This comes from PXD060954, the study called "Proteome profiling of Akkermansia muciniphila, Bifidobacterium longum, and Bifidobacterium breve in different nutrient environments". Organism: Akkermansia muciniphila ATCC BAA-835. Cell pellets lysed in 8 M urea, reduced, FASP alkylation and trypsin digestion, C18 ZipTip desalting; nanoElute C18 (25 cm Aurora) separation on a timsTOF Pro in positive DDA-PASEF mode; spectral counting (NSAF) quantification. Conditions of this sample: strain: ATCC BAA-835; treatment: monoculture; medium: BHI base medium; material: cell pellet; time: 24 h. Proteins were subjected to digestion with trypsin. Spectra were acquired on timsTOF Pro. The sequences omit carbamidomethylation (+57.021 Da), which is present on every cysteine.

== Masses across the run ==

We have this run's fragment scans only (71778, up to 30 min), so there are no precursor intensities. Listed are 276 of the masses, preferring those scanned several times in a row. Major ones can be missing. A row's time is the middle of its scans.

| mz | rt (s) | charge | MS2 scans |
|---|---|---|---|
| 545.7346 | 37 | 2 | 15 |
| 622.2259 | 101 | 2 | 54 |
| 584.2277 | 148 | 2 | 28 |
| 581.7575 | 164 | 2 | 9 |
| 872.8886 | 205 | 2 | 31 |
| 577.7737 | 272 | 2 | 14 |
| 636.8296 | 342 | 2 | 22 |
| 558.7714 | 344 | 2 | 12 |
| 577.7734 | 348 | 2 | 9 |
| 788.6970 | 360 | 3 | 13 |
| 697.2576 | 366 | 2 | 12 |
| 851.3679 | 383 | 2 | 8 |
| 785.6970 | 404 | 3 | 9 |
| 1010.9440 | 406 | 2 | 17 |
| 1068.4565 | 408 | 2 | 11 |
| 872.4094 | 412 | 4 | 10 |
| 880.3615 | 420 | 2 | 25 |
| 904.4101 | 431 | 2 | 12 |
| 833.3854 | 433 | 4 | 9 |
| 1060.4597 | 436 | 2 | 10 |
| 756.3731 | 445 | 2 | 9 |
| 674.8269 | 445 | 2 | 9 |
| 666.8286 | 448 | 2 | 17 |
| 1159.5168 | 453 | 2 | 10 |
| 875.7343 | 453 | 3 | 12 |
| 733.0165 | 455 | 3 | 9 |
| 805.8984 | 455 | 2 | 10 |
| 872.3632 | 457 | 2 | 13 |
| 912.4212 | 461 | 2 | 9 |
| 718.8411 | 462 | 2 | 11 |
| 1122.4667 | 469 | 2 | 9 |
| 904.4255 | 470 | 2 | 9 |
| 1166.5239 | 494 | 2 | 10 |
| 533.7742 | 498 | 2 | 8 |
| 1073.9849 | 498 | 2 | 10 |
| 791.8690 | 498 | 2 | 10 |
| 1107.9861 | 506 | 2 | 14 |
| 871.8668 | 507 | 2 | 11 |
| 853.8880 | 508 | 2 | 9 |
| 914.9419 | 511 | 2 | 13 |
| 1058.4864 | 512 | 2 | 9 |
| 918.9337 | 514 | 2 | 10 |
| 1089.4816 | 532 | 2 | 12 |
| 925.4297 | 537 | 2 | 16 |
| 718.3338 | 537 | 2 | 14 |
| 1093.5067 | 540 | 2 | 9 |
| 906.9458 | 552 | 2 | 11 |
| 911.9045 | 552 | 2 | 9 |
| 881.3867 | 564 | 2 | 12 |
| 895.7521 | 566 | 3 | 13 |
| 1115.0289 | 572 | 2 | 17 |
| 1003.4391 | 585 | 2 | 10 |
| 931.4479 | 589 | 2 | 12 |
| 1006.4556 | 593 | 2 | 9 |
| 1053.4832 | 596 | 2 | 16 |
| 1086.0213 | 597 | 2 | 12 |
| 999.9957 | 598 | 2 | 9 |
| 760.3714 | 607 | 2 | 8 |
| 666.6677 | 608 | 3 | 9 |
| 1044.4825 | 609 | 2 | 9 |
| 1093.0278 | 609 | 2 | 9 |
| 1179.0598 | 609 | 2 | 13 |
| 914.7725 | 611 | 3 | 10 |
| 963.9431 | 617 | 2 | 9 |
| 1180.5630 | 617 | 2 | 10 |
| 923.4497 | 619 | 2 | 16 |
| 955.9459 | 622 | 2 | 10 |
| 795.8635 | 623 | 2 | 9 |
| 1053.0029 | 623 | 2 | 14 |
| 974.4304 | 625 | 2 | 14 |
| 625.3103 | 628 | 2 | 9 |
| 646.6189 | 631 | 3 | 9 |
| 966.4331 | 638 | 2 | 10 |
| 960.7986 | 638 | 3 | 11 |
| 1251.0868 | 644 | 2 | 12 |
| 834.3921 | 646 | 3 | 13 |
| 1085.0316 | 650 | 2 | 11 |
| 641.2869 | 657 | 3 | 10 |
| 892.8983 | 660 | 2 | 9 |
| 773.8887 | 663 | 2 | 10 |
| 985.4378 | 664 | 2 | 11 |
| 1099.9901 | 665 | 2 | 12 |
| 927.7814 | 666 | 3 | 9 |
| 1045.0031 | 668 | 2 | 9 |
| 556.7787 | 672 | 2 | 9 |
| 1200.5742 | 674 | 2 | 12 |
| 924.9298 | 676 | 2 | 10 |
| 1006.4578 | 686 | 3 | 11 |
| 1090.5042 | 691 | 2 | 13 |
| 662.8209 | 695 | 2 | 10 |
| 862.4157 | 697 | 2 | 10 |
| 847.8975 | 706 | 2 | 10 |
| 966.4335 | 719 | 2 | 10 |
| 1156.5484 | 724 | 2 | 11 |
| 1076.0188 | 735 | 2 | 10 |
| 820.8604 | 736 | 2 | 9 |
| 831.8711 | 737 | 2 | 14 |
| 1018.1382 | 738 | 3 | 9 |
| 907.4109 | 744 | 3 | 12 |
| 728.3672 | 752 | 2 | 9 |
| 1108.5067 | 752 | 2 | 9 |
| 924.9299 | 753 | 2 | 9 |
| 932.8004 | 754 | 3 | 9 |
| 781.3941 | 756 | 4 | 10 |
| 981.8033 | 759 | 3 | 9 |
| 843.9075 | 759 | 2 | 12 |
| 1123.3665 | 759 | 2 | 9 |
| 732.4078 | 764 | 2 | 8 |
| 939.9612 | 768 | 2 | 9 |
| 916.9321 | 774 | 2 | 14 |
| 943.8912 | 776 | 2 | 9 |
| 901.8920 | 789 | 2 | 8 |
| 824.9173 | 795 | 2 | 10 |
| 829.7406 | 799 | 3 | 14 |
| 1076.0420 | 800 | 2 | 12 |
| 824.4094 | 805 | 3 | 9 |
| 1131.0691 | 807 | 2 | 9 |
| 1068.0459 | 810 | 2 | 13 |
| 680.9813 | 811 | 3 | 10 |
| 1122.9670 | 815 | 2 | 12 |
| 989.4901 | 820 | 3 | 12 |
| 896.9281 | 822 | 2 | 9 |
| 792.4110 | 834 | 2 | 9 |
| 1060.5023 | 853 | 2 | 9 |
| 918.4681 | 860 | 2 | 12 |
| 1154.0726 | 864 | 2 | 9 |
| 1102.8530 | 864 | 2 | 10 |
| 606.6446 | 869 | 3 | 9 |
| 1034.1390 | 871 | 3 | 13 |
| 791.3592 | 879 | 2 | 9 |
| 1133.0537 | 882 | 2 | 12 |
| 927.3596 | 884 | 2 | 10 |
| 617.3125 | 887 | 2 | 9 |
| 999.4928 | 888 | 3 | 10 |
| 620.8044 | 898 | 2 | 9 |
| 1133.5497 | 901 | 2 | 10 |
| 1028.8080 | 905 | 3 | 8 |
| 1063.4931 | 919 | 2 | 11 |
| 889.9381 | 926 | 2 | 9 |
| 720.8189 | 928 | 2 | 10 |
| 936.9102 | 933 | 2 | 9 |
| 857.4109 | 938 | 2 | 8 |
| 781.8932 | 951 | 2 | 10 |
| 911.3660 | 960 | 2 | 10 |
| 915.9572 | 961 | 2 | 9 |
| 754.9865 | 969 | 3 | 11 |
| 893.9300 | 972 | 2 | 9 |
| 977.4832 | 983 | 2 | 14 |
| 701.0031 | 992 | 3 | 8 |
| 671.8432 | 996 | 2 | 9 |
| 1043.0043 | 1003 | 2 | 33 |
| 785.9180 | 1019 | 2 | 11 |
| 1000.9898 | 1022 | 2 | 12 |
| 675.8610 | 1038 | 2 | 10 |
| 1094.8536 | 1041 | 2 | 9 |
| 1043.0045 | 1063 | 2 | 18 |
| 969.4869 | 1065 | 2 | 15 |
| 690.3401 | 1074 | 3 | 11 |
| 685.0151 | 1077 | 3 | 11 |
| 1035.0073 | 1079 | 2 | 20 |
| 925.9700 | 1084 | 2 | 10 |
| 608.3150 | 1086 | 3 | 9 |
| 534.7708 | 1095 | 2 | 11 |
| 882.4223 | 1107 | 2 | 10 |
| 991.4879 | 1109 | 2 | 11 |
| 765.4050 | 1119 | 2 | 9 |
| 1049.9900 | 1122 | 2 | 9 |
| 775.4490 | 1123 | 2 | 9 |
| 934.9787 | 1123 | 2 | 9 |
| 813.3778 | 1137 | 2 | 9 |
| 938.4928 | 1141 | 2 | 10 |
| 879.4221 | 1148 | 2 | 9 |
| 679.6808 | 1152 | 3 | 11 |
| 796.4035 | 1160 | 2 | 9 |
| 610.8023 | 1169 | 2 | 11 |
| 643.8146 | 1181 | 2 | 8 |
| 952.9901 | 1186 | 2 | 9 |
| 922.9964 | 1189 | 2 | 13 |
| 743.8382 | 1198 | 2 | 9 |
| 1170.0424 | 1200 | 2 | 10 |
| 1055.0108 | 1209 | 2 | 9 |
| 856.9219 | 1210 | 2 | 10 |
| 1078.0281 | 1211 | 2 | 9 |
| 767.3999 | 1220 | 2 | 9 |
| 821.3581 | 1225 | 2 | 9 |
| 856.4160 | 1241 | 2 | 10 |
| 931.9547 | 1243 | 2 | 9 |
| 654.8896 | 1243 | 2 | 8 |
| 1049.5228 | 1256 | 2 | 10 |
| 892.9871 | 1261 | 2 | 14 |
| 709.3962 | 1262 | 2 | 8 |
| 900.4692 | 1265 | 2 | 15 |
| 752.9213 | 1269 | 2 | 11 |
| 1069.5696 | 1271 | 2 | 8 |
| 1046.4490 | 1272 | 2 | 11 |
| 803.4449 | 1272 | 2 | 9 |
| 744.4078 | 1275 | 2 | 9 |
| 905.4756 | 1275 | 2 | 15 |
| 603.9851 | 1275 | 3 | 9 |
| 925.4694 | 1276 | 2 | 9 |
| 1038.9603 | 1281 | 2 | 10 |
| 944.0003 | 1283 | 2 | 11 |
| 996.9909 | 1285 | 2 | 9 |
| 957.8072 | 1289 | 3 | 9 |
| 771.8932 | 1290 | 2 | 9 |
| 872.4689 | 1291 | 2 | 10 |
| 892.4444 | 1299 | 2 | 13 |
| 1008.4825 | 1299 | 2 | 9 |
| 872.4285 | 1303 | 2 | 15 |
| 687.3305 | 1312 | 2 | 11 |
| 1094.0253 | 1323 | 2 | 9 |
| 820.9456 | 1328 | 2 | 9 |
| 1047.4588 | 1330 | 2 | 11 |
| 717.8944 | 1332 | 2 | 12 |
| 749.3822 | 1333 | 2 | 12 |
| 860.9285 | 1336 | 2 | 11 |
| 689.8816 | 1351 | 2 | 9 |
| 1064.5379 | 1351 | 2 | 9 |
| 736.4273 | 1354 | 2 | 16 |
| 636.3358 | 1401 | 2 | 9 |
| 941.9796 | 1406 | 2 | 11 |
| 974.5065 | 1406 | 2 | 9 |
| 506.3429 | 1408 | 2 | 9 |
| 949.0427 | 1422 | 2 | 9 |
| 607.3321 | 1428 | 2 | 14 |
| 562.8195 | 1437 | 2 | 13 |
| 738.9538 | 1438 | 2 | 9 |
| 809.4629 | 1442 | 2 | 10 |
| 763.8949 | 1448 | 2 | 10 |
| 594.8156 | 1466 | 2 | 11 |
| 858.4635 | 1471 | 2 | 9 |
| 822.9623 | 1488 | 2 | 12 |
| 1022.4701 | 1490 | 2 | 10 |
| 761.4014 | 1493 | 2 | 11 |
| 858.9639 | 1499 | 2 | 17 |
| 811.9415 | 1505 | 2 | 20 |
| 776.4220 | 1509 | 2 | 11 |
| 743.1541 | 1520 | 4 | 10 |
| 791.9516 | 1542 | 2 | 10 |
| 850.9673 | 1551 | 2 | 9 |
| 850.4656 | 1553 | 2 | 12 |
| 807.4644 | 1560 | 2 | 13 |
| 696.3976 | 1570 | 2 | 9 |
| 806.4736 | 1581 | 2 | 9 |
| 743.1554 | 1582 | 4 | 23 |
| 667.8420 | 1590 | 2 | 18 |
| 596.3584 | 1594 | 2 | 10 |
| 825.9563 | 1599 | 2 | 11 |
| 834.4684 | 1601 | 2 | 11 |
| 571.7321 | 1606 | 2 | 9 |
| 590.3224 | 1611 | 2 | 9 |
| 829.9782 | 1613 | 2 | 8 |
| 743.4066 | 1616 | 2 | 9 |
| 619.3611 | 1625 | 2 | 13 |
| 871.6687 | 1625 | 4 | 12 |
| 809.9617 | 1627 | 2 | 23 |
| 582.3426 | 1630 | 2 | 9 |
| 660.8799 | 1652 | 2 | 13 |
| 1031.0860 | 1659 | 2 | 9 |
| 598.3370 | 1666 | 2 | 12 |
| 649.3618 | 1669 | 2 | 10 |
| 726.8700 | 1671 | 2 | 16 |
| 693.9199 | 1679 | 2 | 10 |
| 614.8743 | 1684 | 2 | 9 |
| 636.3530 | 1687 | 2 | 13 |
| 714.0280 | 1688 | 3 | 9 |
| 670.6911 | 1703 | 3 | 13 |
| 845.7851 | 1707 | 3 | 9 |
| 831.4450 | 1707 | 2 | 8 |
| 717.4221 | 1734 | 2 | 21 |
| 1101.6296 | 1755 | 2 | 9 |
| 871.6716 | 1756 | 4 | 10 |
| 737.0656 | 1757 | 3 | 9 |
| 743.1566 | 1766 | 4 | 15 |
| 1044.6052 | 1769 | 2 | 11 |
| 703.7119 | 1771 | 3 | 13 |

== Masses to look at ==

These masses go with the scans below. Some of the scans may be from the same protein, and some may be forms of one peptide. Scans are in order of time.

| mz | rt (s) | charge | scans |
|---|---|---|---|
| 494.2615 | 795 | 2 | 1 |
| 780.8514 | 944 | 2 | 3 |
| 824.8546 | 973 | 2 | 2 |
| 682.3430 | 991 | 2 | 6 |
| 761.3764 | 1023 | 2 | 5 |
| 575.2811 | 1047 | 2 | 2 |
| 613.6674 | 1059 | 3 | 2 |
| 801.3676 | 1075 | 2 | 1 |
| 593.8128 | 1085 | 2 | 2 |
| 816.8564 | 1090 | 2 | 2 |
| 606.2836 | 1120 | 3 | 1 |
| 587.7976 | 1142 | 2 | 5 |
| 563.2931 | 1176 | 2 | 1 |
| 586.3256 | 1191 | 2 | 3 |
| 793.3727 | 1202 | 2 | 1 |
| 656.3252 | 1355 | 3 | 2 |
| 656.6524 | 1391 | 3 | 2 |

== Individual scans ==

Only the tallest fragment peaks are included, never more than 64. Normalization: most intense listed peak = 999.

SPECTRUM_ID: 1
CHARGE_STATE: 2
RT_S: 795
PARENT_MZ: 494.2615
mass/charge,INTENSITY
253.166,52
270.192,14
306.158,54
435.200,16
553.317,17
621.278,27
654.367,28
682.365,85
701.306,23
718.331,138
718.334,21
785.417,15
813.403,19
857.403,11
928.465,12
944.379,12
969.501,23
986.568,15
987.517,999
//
Call: LRPWEMR
Estimated confidence: 99%
From: Tetratricopeptide TPR_2 repeat protein (Amuc_0025, B2UL83)
Assigned peaks: 253.166 (b2-NH3), 270.192 (b2), 306.158 (y2), 435.200 (y3), 553.317 (b4), 621.278 (y4), 654.367 (a5), 682.365 (b5), 701.306 (y5-NH3), 718.334 (y5), 813.403 (b6), 857.403 (y6-NH3), 987.517 (parent)

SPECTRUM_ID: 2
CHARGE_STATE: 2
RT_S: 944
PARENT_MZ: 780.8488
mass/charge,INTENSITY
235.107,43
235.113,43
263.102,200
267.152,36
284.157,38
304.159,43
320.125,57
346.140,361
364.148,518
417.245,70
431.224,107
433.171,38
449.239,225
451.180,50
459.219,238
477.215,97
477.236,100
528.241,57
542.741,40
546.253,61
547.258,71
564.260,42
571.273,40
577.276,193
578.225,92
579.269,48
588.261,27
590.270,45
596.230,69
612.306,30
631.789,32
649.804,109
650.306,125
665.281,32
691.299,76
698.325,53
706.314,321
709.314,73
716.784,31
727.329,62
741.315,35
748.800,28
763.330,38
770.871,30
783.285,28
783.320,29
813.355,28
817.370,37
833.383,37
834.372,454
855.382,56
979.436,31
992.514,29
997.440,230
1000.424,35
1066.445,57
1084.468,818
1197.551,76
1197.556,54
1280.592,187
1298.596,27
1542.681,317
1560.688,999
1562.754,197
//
Call: FDTISYQECLER
Estimated confidence: 99%
From: Uridylate kinase (pyrH, B2UKM0)
Assigned peaks: 235.107 (a2), 263.102 (b2), 304.159 (y2), 346.140 (b3-H2O), 364.148 (b3), 417.245 (y3), 449.239 (a4), 459.219 (b4-H2O), 477.236 (b4), 542.741 (y8²⁺), 546.253 (b5-H2O), 564.260 (b5), 577.276 (y4), 590.270 (y9-H2O²⁺), 649.804 (y10²⁺), 650.306 (y10²⁺+i), 698.325 (y11-H2O²⁺), 706.314 (y5), 709.314 (b6-H2O), 727.329 (b6), 834.372 (y6), 855.382 (b7), 979.436 (y7-H2O), 997.440 (y7), 1066.445 (y8-H2O), 1084.468 (y8), 1197.556 (y9), 1280.592 (y10-H2O), 1298.596 (y10), 1560.688 (parent)

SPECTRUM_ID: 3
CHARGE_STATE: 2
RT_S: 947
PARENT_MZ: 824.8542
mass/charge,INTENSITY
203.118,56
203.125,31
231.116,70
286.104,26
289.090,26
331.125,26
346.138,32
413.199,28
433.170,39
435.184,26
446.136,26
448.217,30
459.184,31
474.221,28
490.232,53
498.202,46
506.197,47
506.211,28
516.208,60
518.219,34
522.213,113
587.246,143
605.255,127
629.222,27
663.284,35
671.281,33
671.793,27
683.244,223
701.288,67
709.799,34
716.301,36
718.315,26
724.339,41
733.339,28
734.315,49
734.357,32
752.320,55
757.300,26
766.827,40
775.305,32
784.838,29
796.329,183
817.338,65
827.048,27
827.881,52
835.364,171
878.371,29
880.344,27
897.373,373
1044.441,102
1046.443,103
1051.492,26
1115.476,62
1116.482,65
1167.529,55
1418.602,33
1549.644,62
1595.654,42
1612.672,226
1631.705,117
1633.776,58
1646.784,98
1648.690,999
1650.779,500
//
Call: VMDSTAFTLCM(+15.99)DNK
Estimated confidence: 99%
From: Uridylate kinase (pyrH, B2UKM0)
Assigned peaks: 203.118 (a2), 231.116 (b2), 346.138 (b3), 433.170 (b4), 506.197 (y4-NH3), 516.208 (b5-H2O), 587.246 (b6-H2O), 605.255 (b6), 683.244 (y5), 701.288 (y12-NH3²⁺), 709.799 (y12²⁺), 734.315 (b7-H2O), 752.320 (b7), 775.305 (y13²⁺), 796.329 (y6), 835.364 (b8-H2O), 880.344 (y7-NH3), 897.373 (y7), 1044.441 (y8), 1115.476 (y9), 1116.482 (y9+i), 1418.602 (y12), 1549.644 (y13), 1648.690 (parent)

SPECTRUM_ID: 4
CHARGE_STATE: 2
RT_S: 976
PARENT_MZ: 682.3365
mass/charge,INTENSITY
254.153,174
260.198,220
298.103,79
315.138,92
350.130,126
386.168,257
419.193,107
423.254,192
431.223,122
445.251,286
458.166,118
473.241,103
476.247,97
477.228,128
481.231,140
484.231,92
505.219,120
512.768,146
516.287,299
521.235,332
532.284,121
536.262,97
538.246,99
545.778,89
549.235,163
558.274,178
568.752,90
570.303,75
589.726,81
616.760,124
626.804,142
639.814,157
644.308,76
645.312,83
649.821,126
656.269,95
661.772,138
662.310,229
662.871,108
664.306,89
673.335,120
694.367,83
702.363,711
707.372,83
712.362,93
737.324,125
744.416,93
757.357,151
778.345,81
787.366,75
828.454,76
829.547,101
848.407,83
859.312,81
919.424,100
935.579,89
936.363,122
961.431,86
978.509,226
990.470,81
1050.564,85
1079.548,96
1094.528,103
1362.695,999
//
Call: ADQAYLWAAQAR
Estimated confidence: 99%
From: Tetratricopeptide TPR_2 repeat protein (Amuc_0025, B2UL83)
Assigned peaks: 298.103 (b3-NH3), 386.168 (b4), 445.251 (y4), 476.247 (QAYL internal), 516.287 (y5), 521.235 (a5), 549.235 (b5), 644.308 (b6-H2O), 662.310 (b6), 673.335 (parent-H2O²⁺), 702.363 (y6), 848.407 (b7), 919.424 (b8), 978.509 (y8), 990.470 (b9)

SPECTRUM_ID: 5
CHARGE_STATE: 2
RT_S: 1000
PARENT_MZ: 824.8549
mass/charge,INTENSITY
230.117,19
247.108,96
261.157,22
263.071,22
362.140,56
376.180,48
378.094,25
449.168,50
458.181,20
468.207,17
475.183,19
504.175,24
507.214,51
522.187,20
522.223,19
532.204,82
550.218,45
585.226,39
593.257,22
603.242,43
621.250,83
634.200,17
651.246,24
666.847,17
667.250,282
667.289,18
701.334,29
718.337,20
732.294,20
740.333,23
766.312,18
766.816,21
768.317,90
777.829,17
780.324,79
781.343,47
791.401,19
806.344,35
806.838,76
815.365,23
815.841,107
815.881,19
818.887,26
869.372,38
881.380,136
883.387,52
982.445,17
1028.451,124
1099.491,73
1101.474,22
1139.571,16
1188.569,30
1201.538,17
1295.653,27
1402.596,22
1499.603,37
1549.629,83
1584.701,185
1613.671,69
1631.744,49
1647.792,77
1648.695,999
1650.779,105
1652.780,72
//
Call: VM(+15.99)DSTAFTLCMDNK
Estimated confidence: 99%
From: Uridylate kinase (pyrH, B2UKM0)
Assigned peaks: 247.108 (b2), 261.157 (y2), 263.071 (M(+15.99)D internal), 362.140 (b3), 376.180 (y3), 449.168 (b4), 507.214 (y4), 522.223 (a5), 532.204 (b5-H2O), 550.218 (b5), 593.257 (a6), 603.242 (b6-H2O), 621.250 (b6), 667.250 (y5), 766.312 (y13-H2O²⁺), 766.816 (y13-NH3²⁺), 768.317 (b7), 780.324 (y6), 815.841 (parent-H2O²⁺), 869.372 (b8), 881.380 (y7), 982.445 (b9), 1028.451 (y8), 1099.491 (y9), 1402.596 (y12), 1549.629 (y13), 1648.695 (parent)

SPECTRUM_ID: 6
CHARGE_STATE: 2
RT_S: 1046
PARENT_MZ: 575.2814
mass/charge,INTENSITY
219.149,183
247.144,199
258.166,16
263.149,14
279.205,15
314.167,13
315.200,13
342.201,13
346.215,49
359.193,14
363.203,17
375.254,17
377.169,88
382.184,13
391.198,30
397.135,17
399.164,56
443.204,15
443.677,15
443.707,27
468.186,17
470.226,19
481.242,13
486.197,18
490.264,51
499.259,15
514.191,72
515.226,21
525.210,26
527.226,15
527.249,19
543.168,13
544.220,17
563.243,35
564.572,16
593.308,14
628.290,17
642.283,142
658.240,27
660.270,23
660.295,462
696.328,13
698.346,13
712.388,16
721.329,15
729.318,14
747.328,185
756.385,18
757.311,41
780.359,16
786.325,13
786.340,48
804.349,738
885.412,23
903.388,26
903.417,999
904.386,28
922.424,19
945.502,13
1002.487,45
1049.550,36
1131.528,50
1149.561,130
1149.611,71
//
Call: FVVGSPWDDK
Estimated confidence: 99%
From: Tetratricopeptide TPR_2 repeat protein (Amuc_0025, B2UL83)
Assigned peaks: 219.149 (a2), 247.144 (b2), 346.215 (b3), 377.169 (y3), 399.164 (PWD internal), 443.204 (y8-H2O²⁺), 486.197 (SPWD internal), 490.264 (b5), 514.191 (PWDD internal), 563.243 (y4), 642.283 (y5-H2O), 660.295 (y5), 729.318 (y6-H2O), 747.328 (y6), 786.340 (y7-H2O), 804.349 (y7), 885.412 (y8-H2O), 903.417 (y8), 1002.487 (y9), 1149.561 (parent)

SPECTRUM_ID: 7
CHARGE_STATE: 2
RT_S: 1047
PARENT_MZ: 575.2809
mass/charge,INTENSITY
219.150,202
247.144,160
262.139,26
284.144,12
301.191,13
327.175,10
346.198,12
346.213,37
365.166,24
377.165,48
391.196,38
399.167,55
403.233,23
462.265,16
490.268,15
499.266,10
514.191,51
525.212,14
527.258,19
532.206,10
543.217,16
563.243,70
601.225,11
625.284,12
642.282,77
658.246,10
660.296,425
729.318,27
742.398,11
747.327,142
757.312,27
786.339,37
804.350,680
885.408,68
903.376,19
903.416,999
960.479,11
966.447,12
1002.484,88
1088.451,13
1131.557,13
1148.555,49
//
Same precursor as scan 6 and at about the same time. Recurring here: scan 6's b5, y3, y4, y5, y6, y7, y8 and y9.
Call: FVVGSPWDDK
Estimated confidence: 99%
From: Tetratricopeptide TPR_2 repeat protein (Amuc_0025, B2UL83)
Assigned peaks: 219.150 (a2), 247.144 (b2), 262.139 (y2), 346.213 (b3), 365.166 (y6-H2O²⁺), 377.165 (y3), 399.167 (PWD internal), 403.233 (b4), 490.268 (b5), 514.191 (PWDD internal), 563.243 (y4), 642.282 (y5-H2O), 660.296 (y5), 729.318 (y6-H2O), 747.327 (y6), 786.339 (y7-H2O), 804.350 (y7), 885.408 (y8-H2O), 903.416 (y8), 1002.484 (y9)

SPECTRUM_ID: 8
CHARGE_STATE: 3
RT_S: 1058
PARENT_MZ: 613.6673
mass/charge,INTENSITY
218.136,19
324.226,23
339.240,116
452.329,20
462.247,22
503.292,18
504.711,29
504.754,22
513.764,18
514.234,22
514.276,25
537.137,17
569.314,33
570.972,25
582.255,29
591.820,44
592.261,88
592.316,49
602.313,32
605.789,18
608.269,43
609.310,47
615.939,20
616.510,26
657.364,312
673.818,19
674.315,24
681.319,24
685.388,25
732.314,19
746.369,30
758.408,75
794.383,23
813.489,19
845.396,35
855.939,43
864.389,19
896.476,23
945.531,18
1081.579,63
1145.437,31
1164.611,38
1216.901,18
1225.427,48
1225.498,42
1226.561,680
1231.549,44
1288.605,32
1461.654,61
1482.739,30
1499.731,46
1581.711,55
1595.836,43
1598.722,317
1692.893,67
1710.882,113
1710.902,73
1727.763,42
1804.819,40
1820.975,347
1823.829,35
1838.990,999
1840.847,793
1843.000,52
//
Call: KPIIVFDMHTPGNITR
Estimated confidence: 99%
From: Uridylate kinase (pyrH, B2UKM0)
Assigned peaks: 339.240 (b3), 452.329 (b4), 503.292 (y4), 504.754 (y9-H2O²⁺), 513.764 (y9²⁺), 570.972 (y15³⁺), 591.820 (b10²⁺), 592.316 (b10²⁺+i), 657.364 (y6), 758.408 (y7), 813.489 (b7), 855.939 (y15²⁺), 1081.579 (b9), 1164.611 (b10-H2O), 1288.605 (y11), 1482.739 (y13-H2O), 1595.836 (y14-H2O), 1692.893 (y15-H2O), 1710.902 (y15), 1838.990 (parent)
Further peaks fit a co-eluting peptide: LEHDSVWNNHFTWR [z=3] - 462.247 (y3), 609.310 (y4), 681.319 (b6), 746.369 (y5), 1461.654 (y11), 1598.722 (y12), 1727.763 (y13)

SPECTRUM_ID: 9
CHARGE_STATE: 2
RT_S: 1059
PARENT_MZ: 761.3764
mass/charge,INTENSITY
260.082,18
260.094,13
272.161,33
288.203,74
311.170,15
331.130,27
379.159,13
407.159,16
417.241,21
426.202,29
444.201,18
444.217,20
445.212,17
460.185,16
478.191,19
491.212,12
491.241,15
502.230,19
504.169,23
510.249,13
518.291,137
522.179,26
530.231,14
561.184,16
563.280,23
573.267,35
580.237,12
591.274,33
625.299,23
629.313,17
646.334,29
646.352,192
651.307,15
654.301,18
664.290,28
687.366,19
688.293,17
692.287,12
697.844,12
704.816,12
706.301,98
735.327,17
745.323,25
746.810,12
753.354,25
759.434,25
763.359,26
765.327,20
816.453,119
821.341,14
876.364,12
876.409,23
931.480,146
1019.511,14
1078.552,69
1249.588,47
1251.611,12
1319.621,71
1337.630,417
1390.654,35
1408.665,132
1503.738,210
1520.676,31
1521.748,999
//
Call: IASGDFDGLQTELR
Estimated confidence: 99%
From: Tetratricopeptide TPR_2 repeat protein (Amuc_0025, B2UL83)
Assigned peaks: 272.161 (b3), 288.203 (y2), 311.170 (b4-H2O), 417.241 (y3), 426.202 (b5-H2O), 444.201 (b5), 518.291 (y4), 563.280 (a6), 573.267 (b6-H2O), 591.274 (b6), 646.352 (y5), 688.293 (b7-H2O), 706.301 (b7), 759.434 (y6), 816.453 (y7), 876.409 (b9), 931.480 (y8), 1078.552 (y9), 1319.621 (y12-H2O), 1337.630 (y12), 1390.654 (y13-H2O), 1408.665 (y13), 1521.748 (parent)
Further peaks fit a co-eluting peptide: MEGALNAFPVSAEGK [z=2] - 491.241 (y5), 502.230 (b5), 687.366 (y7), 1019.511 (y10)

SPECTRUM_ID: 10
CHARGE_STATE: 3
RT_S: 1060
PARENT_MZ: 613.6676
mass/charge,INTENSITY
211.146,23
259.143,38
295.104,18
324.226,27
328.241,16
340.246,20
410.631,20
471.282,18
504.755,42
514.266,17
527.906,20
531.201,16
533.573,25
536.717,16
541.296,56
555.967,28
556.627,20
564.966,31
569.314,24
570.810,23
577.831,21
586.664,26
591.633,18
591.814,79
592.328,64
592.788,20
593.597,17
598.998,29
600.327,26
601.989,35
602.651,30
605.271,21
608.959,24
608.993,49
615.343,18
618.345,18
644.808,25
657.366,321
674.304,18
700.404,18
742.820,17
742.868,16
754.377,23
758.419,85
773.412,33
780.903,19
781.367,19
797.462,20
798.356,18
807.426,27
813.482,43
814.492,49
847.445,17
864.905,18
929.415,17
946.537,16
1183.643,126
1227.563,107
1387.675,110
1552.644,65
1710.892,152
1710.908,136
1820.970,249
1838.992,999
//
Same precursor as scan 8 and at about the same time. Shared peaks include scan 8's b7, b10²⁺, y6, y7 and y15.
Call: KPIIVFDMHTPGNITR
Estimated confidence: 90%
From: Uridylate kinase (pyrH, B2UKM0)
Assigned peaks: 259.143 (y2-NH3), 324.226 (PII internal), 504.755 (y9-H2O²⁺), 531.201 (FDMH internal), 541.296 (b9²⁺), 591.814 (b10²⁺), 644.808 (y11²⁺), 657.366 (y6), 758.419 (y7), 773.412 (b14-H2O²⁺), 807.426 (y14²⁺), 813.482 (b7), 847.445 (y15-NH3²⁺), 1387.675 (y12), 1710.892 (y15), 1838.992 (parent)

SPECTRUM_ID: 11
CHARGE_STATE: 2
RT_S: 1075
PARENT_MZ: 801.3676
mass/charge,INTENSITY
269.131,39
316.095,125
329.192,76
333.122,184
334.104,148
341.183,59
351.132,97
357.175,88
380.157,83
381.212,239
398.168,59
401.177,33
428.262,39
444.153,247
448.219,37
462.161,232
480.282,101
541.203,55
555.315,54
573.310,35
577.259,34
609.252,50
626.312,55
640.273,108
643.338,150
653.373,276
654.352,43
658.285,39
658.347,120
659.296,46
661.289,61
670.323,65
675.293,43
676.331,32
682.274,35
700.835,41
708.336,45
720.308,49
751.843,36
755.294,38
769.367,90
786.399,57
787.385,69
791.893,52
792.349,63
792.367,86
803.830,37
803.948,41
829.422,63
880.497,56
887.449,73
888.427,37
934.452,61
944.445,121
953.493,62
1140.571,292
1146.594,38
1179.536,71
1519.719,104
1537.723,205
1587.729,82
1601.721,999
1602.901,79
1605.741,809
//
Call: EGM(+15.99)QPVDWYVYAK
Estimated confidence: 99%
From: Tetratricopeptide TPR_2 repeat protein (Amuc_0025, B2UL83)
Assigned peaks: 316.095 (b3-H2O), 333.122 (GM(+15.99)Q internal), 334.104 (b3), 381.212 (y3), 398.168 (b4-CH4SO), 444.153 (b4-H2O), 462.161 (b4), 480.282 (y4), 541.203 (b5-H2O), 626.312 (y5-NH3), 640.273 (b6-H2O), 643.338 (y5), 658.285 (b6), 676.331 (y11-CH4SO²⁺), 708.336 (y11²⁺), 755.294 (b7-H2O), 769.367 (parent-CH4SO²⁺), 792.367 (parent-H2O²⁺), 829.422 (y6), 944.445 (y7), 1140.571 (y9), 1601.721 (parent)

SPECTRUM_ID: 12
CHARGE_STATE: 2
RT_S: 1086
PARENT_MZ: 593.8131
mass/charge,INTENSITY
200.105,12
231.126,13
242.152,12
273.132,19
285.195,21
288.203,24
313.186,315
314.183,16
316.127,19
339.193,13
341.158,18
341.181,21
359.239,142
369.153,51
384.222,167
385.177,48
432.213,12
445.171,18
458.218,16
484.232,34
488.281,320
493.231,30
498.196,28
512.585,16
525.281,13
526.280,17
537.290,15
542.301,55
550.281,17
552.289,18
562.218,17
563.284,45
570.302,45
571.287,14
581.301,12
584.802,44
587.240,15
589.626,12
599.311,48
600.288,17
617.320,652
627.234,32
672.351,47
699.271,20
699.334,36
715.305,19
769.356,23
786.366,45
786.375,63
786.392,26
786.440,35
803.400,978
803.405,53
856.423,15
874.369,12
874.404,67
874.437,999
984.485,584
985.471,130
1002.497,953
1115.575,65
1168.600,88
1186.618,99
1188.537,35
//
Call: AIQAWEEALR
Estimated confidence: 99%
From: Tetratricopeptide TPR_2 repeat protein (Amuc_0025, B2UL83)
Assigned peaks: 288.203 (y2), 313.186 (b3), 316.127 (WE internal), 359.239 (y3), 384.222 (b4), 445.171 (WEE internal), 488.281 (y4), 552.289 (b5-H2O), 570.302 (b5), 584.802 (parent-H2O²⁺), 599.311 (y5-H2O), 617.320 (y5), 786.375 (y6-NH3), 803.405 (y6), 856.423 (y7-H2O), 874.437 (y7), 984.485 (y8-H2O), 985.471 (y8-NH3), 1002.497 (y8), 1115.575 (y9), 1186.618 (parent)

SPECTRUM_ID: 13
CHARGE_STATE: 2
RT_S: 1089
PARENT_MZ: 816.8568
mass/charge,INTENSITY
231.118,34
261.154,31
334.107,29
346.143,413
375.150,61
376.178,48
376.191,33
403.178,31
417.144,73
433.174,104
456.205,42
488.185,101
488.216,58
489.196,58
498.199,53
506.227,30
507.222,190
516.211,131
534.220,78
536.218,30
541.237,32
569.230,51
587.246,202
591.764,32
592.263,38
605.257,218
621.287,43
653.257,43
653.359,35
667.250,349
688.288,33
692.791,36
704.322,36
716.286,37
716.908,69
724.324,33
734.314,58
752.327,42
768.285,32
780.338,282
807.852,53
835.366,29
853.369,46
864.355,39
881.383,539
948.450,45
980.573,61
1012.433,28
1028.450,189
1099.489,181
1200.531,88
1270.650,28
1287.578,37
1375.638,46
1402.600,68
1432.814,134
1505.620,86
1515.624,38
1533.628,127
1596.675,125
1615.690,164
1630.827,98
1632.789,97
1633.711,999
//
Compared with scan 3, the neutral mass is about 15.99 Da lighter. Recurring here: that scan's b2, b3, b4, b6 and b7. Moved by the same mass: that scan's y5 to 667.250, y6 to 780.338, y7 to 881.383, y8 to 1028.450, y9 to 1099.489.
Call: VMDSTAFTLCMDNK
Estimated confidence: 99%
From: Uridylate kinase (pyrH, B2UKM0)
Assigned peaks: 231.118 (b2), 261.154 (y2), 334.107 (MDS internal), 346.143 (b3), 375.150 (DSTA internal), 376.178 (y3), 433.174 (b4), 506.227 (a5), 507.222 (y4), 516.211 (b5-H2O), 534.220 (b5), 541.237 (y9-H2O²⁺), 587.246 (b6-H2O), 591.764 (y10-H2O²⁺), 592.263 (y10-NH3²⁺), 605.257 (b6), 667.250 (y5), 692.791 (y12-H2O²⁺), 734.314 (b7-H2O), 752.327 (b7), 780.338 (y6), 807.852 (parent-H2O²⁺), 835.366 (b8-H2O), 853.369 (b8), 864.355 (y7-NH3), 881.383 (y7), 948.450 (b9-H2O), 1028.450 (y8), 1099.489 (y9), 1200.531 (y10), 1287.578 (y11), 1402.600 (y12), 1515.624 (y13-H2O), 1533.628 (y13)

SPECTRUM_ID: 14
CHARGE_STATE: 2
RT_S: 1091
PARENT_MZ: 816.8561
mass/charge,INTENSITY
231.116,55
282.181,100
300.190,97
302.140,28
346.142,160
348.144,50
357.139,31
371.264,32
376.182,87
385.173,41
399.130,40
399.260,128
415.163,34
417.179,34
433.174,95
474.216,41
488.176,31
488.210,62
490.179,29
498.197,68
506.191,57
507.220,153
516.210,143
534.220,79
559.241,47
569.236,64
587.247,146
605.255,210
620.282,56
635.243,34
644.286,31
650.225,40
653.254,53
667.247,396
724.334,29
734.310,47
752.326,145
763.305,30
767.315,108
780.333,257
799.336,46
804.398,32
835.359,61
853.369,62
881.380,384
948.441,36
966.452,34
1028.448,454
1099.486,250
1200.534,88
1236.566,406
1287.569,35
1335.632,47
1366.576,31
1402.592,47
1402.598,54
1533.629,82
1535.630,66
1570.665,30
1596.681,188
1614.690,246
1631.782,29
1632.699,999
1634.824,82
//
Same precursor as scan 13 and at about the same time. Recurring here: scan 13's y6, y7, y8, y9, y10, y11, y12 and y13.
Call: VMDSTAFTLCMDNK
Estimated confidence: 99%
From: Uridylate kinase (pyrH, B2UKM0)
Assigned peaks: 231.116 (b2), 346.142 (b3), 376.182 (y3), 415.163 (b4-H2O), 433.174 (b4), 507.220 (y4), 516.210 (b5-H2O), 534.220 (b5), 587.247 (b6-H2O), 605.255 (b6), 644.286 (y11²⁺), 650.225 (y5-NH3), 667.247 (y5), 724.334 (a7), 734.310 (b7-H2O), 752.326 (b7), 763.305 (y6-NH3), 767.315 (y13²⁺), 780.333 (y6), 835.359 (b8-H2O), 853.369 (b8), 881.380 (y7), 948.441 (b9-H2O), 966.452 (b9), 1028.448 (y8), 1099.486 (y9), 1200.534 (y10), 1287.569 (y11), 1402.598 (y12), 1533.629 (y13), 1632.699 (parent)

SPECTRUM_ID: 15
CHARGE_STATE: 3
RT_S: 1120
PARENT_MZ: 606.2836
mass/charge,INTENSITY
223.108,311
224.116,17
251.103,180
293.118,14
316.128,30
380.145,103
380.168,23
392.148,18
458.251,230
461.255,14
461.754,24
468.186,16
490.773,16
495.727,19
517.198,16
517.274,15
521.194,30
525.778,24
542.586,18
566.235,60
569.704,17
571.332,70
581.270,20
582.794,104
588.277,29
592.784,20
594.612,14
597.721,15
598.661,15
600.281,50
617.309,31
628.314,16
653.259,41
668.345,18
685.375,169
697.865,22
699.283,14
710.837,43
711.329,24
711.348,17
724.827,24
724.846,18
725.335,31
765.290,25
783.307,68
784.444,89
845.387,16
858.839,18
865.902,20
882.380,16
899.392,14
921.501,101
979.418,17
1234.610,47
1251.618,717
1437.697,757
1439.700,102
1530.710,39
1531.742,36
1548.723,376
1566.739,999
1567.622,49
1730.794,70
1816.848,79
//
Call: SYEWSNEHVNLPWR
Estimated confidence: 99%
From: Tetratricopeptide TPR_2 repeat protein (Amuc_0025, B2UL83)
Assigned peaks: 223.108 (a2), 251.103 (b2), 316.128 (EW internal), 380.145 (b3), 458.251 (y3), 461.255 (y7²⁺), 468.186 (SNEH internal), 517.198 (b8²⁺), 525.778 (y8²⁺), 571.332 (y4), 582.794 (y9²⁺), 600.281 (parent-H2O³⁺), 617.309 (y10-H2O²⁺), 653.259 (b5), 668.345 (y5-NH3), 685.375 (y5), 710.837 (y11-NH3²⁺), 784.444 (y6), 921.501 (y7), 1234.610 (y10-NH3), 1251.618 (y10), 1437.697 (y11), 1548.723 (y12-H2O), 1566.739 (y12)

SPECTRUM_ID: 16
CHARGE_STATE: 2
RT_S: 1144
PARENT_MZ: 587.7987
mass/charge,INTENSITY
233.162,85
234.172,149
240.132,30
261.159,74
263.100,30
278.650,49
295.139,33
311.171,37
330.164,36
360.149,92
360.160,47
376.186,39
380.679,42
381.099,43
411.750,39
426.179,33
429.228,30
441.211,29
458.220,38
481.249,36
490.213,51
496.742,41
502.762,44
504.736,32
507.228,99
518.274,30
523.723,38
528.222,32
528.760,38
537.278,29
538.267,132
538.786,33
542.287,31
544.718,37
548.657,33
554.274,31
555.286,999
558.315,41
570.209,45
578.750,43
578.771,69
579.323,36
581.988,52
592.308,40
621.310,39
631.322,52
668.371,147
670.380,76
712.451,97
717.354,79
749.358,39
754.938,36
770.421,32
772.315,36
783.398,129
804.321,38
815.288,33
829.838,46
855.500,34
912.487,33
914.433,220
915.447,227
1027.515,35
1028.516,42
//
Call: FLMDIPPADR
Estimated confidence: 99%
From: Tetratricopeptide TPR_2 repeat protein (Amuc_0025, B2UL83)
Assigned peaks: 233.162 (a2), 261.159 (b2), 360.160 (LMD internal), 441.211 (y4-NH3), 507.228 (b4), 537.278 (y5-H2O), 538.267 (y5-NH3), 555.286 (y5), 668.371 (y6), 717.354 (b6), 783.398 (y7), 914.433 (y8), 1027.515 (y9), 1028.516 (y9+i)

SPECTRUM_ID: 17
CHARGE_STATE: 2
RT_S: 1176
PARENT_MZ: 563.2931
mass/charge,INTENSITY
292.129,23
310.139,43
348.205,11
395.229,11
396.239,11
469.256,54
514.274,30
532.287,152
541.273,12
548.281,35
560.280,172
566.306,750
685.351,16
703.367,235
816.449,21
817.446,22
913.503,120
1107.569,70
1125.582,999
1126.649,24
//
Call: (-17.03)-QTPLHPFFR
Estimated confidence: 99%
From: Tetratricopeptide TPR_2 repeat protein (Amuc_0025, B2UL83)
Assigned peaks: 292.129 (b3-H2O), 310.139 (b3), 469.256 (y3), 532.287 (a5), 560.280 (b5), 566.306 (y4), 703.367 (y5), 816.449 (y6), 817.446 (y6+i), 913.503 (y7), 1125.582 (parent)

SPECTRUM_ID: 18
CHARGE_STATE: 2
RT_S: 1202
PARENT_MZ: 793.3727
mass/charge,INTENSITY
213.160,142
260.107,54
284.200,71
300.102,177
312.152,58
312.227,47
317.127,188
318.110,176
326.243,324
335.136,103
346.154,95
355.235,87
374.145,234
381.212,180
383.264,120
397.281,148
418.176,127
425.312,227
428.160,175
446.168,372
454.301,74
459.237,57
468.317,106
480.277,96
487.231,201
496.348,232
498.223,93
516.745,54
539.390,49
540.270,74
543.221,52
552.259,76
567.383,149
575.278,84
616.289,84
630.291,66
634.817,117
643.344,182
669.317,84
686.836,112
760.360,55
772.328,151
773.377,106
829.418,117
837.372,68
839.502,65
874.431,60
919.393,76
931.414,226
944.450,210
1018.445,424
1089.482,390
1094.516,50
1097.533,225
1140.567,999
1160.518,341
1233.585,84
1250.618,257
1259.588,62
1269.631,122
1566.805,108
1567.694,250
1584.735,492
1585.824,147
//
Compared with scan 11, the neutral mass is about 15.99 Da lighter. The peaks in common include scan 11's y3, y4, y5, y6, y7 and y9. Moved by the same mass: scan 11's b3 to 318.110, b4 to 446.168.
Call: EGMQPVDWYVYAK
Estimated confidence: 99%
From: Tetratricopeptide TPR_2 repeat protein (Amuc_0025, B2UL83)
Assigned peaks: 300.102 (b3-H2O), 312.152 (PVD internal), 317.127 (GMQ internal), 318.110 (b3), 381.212 (y3), 418.176 (a4), 428.160 (b4-H2O), 446.168 (b4), 480.277 (y4), 543.221 (b5), 634.817 (y10²⁺), 643.344 (y5), 760.360 (PVDWYV internal), 829.418 (y6), 944.450 (y7), 1140.567 (y9), 1250.618 (y10-H2O)
Further peaks fit a co-eluting peptide: VLIVAASFDETTYR [z=2] - 213.160 (b2), 326.243 (b3), 425.312 (b4), 496.348 (b5), 567.383 (b6), 669.317 (y5), 931.414 (y7), 1018.445 (y8), 1089.482 (y9), 1160.518 (y10), 1259.588 (y11)

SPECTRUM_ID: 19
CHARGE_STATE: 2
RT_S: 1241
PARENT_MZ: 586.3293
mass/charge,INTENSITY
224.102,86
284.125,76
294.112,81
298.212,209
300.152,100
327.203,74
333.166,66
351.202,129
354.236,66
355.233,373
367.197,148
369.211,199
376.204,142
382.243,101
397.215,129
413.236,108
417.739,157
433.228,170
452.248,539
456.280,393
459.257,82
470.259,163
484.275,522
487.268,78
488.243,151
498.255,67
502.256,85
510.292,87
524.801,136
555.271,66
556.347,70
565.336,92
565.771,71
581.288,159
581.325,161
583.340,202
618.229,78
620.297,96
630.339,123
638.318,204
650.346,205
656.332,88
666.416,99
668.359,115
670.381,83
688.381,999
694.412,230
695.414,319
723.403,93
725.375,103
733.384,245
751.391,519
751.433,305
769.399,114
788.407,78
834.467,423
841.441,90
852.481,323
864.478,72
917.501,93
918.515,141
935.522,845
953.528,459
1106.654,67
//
Call: ALLGEPIGTTIS
Estimated confidence: 99%
From: Uridylate kinase (pyrH, B2UKM0)
Assigned peaks: 284.125 (GEP internal), 298.212 (b3), 300.152 (LGE internal), 355.233 (b4), 369.211 (PIGT internal), 413.236 (LLGE internal), 456.280 (a5), 470.259 (PIGTT internal), 484.275 (b5), 581.325 (b6), 583.340 (PIGTTI internal), 666.416 (a7), 670.381 (y7-H2O), 688.381 (y7), 694.412 (b7), 751.433 (b8), 834.467 (b9-H2O), 852.481 (b9), 935.522 (b10-H2O), 953.528 (b10)

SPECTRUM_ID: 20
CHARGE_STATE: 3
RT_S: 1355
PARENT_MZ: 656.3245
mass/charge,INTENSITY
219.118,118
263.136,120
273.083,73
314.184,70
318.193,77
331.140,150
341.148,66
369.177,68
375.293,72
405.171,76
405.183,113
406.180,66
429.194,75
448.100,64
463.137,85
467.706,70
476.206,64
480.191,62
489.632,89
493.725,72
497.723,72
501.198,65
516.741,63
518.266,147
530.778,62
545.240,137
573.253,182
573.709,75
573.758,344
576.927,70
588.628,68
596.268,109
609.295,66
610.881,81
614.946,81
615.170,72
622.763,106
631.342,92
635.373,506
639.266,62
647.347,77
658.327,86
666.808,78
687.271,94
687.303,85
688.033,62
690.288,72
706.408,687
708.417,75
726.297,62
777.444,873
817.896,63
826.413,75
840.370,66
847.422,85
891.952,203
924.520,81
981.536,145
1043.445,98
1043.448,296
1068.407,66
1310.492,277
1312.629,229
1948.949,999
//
Call: DALSHYQGNGFAAFDILK
Estimated confidence: 90%
From: Tetratricopeptide TPR_2 repeat protein (Amuc_0025, B2UL83)
Assigned peaks: 318.193 (y5²⁺), 369.177 (b4-H2O), 493.725 (b9²⁺), 622.763 (b12-NH3²⁺), 635.373 (y5), 666.808 (b13²⁺), 687.303 (b6), 706.408 (y6), 777.444 (y7), 924.520 (y8), 981.536 (y9), 1043.448 (b10)

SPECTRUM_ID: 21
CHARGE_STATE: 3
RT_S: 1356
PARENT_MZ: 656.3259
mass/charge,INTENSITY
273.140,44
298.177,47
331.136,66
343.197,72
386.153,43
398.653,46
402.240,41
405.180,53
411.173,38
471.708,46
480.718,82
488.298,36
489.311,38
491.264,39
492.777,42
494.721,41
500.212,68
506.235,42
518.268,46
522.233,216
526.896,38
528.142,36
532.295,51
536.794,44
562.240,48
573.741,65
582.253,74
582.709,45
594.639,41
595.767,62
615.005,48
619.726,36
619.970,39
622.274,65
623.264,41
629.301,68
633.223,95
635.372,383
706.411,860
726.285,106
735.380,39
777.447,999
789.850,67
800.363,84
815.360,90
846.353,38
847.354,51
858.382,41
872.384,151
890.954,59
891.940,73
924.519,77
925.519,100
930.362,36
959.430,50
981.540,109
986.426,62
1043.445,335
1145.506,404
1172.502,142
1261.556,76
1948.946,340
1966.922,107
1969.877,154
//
The same precursor as scan 20 and at about the same time. The peaks in common include scan 20's b10, y5, y6, y7, y8 and y9.
Call: DALSHYQGNGFAAFDILK
Estimated confidence: 90%
From: Tetratricopeptide TPR_2 repeat protein (Amuc_0025, B2UL83)
Assigned peaks: 491.264 (y9²⁺), 506.235 (b5-H2O), 522.233 (b10²⁺), 595.767 (b11²⁺), 622.274 (b12-H2O²⁺), 635.372 (y5), 706.411 (y6), 777.447 (y7), 815.360 (b7), 872.384 (b8), 890.954 (y16²⁺), 924.519 (y8), 981.540 (y9), 986.426 (b9), 1043.445 (b10), 1172.502 (b11-H2O), 1261.556 (b12)

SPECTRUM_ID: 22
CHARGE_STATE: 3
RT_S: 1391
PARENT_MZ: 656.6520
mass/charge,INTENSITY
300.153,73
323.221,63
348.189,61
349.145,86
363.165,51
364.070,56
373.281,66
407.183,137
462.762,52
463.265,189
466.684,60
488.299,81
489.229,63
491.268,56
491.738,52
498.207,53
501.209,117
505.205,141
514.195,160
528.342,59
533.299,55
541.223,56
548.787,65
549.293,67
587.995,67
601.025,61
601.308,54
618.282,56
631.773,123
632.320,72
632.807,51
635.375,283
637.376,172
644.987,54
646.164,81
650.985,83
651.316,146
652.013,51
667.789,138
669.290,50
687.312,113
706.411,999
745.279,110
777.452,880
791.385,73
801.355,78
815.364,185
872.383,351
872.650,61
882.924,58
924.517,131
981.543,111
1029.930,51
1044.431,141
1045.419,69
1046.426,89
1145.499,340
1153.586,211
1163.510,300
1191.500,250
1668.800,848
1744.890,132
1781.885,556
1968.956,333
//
Against scan 21, this peptide measures about 0.98 Da heavier. Recurring here: scan 21's b7, b8, y5, y6, y7, y8, y9 and y9²⁺. Moved by the same mass: that scan's b10 to 1044.431.
Call: DALSHYQGN(+0.98)GFAAFDILK
Estimated confidence: 99%
From: Tetratricopeptide TPR_2 repeat protein (Amuc_0025, B2UL83)
Assigned peaks: 300.153 (b3), 373.281 (y3), 462.762 (y8²⁺), 488.299 (y4), 491.268 (y9²⁺), 548.787 (y10²⁺), 549.293 (y10²⁺+i), 631.773 (b12²⁺), 632.320 (y12-H2O²⁺), 632.807 (y12-NH3²⁺), 635.375 (y5), 650.985 (parent-NH3³⁺), 651.316 (parent-NH3³⁺+i), 669.290 (b6-H2O), 687.312 (b6), 706.411 (y6), 777.452 (y7), 791.385 (y14²⁺), 815.364 (b7), 872.383 (b8), 882.924 (y16-NH3²⁺), 924.517 (y8), 981.543 (y9), 1044.431 (b10), 1153.586 (y11), 1163.510 (a11), 1191.500 (b11), 1668.800 (y15), 1781.885 (y16)

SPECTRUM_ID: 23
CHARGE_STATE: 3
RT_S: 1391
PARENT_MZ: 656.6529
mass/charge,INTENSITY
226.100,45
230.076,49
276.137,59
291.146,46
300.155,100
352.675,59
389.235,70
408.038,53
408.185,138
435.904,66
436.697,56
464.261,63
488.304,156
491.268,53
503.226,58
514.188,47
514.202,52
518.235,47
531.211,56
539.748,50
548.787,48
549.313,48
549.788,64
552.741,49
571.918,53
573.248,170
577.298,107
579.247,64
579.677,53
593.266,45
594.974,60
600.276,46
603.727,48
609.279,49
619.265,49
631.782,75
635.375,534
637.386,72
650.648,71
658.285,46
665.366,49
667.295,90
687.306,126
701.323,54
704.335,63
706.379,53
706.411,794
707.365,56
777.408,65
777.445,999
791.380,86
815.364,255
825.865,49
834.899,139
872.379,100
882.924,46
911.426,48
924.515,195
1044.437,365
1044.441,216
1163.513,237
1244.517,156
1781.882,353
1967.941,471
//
Same precursor as scan 22 and at about the same time. Recurring here: that scan's y5, y6, y7, y8, y9²⁺, y10²⁺, y14²⁺ and y16.
Call: DALSHYQGN(+0.98)GFAAFDILK
Estimated confidence: 95%
From: Tetratricopeptide TPR_2 repeat protein (Amuc_0025, B2UL83)
Assigned peaks: 230.076 (GN(+0.98)G internal), 300.155 (b3), 389.235 (y7²⁺), 408.185 (b7²⁺), 436.697 (b8²⁺), 488.304 (y4), 491.268 (y9²⁺), 514.202 (b10-NH3²⁺), 548.787 (y10²⁺), 577.298 (y11²⁺), 631.782 (b12²⁺), 635.375 (y5), 650.648 (parent-H2O³⁺), 658.285 (b13-H2O²⁺), 667.295 (b13²⁺), 687.306 (b6), 706.411 (y6), 777.445 (y7), 791.380 (y14²⁺), 815.364 (b7), 834.899 (y15²⁺), 872.379 (b8), 882.924 (y16-NH3²⁺), 911.426 (b17²⁺), 924.515 (y8), 1044.437 (b10), 1244.517 (b12-H2O), 1781.882 (y16), 1967.941 (parent)

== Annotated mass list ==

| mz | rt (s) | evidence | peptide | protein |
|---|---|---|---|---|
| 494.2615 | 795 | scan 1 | LRPWEMR | Tetratricopeptide TPR_2 repeat protein (B2UL83) |
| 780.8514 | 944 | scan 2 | FDTISYQECLER | pyrH |
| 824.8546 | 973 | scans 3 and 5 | VM(+15.99)DSTAFTLCMDNK | pyrH |
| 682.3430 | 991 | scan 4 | ADQAYLWAAQAR | Tetratricopeptide TPR_2 repeat protein (B2UL83) |
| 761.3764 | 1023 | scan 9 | IASGDFDGLQTELR | Tetratricopeptide TPR_2 repeat protein (B2UL83) |
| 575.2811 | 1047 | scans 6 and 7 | FVVGSPWDDK | Tetratricopeptide TPR_2 repeat protein (B2UL83) |
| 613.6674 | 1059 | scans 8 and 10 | KPIIVFDMHTPGNITR | pyrH |
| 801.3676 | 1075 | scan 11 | EGM(+15.99)QPVDWYVYAK | Tetratricopeptide TPR_2 repeat protein (B2UL83) |
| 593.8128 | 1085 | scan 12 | AIQAWEEALR | Tetratricopeptide TPR_2 repeat protein (B2UL83) |
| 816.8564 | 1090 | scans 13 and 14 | VMDSTAFTLCMDNK | pyrH |
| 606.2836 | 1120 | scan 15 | SYEWSNEHVNLPWR | Tetratricopeptide TPR_2 repeat protein (B2UL83) |
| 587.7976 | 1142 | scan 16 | FLMDIPPADR | Tetratricopeptide TPR_2 repeat protein (B2UL83) |
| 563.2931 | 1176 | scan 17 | (-17.03)-QTPLHPFFR | Tetratricopeptide TPR_2 repeat protein (B2UL83) |
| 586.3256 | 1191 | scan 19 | ALLGEPIGTTIS | pyrH |
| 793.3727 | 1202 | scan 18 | EGMQPVDWYVYAK | Tetratricopeptide TPR_2 repeat protein (B2UL83) |
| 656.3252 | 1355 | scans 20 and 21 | DALSHYQGNGFAAFDILK | Tetratricopeptide TPR_2 repeat protein (B2UL83) |
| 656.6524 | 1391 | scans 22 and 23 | DALSHYQGN(+0.98)GFAAFDILK | Tetratricopeptide TPR_2 repeat protein (B2UL83) |

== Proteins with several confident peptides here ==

- Scans 1, 4, 6, 7, 9, 11, 12, 15, 16, 17, 18, 20, 21, 22 and 23: 10 peptides of Tetratricopeptide TPR_2 repeat protein (Amuc_0025, B2UL83). These scans cover residues 80-93, 245-275, 397-408, 419-437, 448-478 and 484-493 of its 777 residues.
- Scans 2, 3, 5, 8, 10, 13, 14 and 19: 4 peptides of Uridylate kinase (pyrH, B2UKM0). These scans cover residues 185-196 and 200-241 of its 241 residues.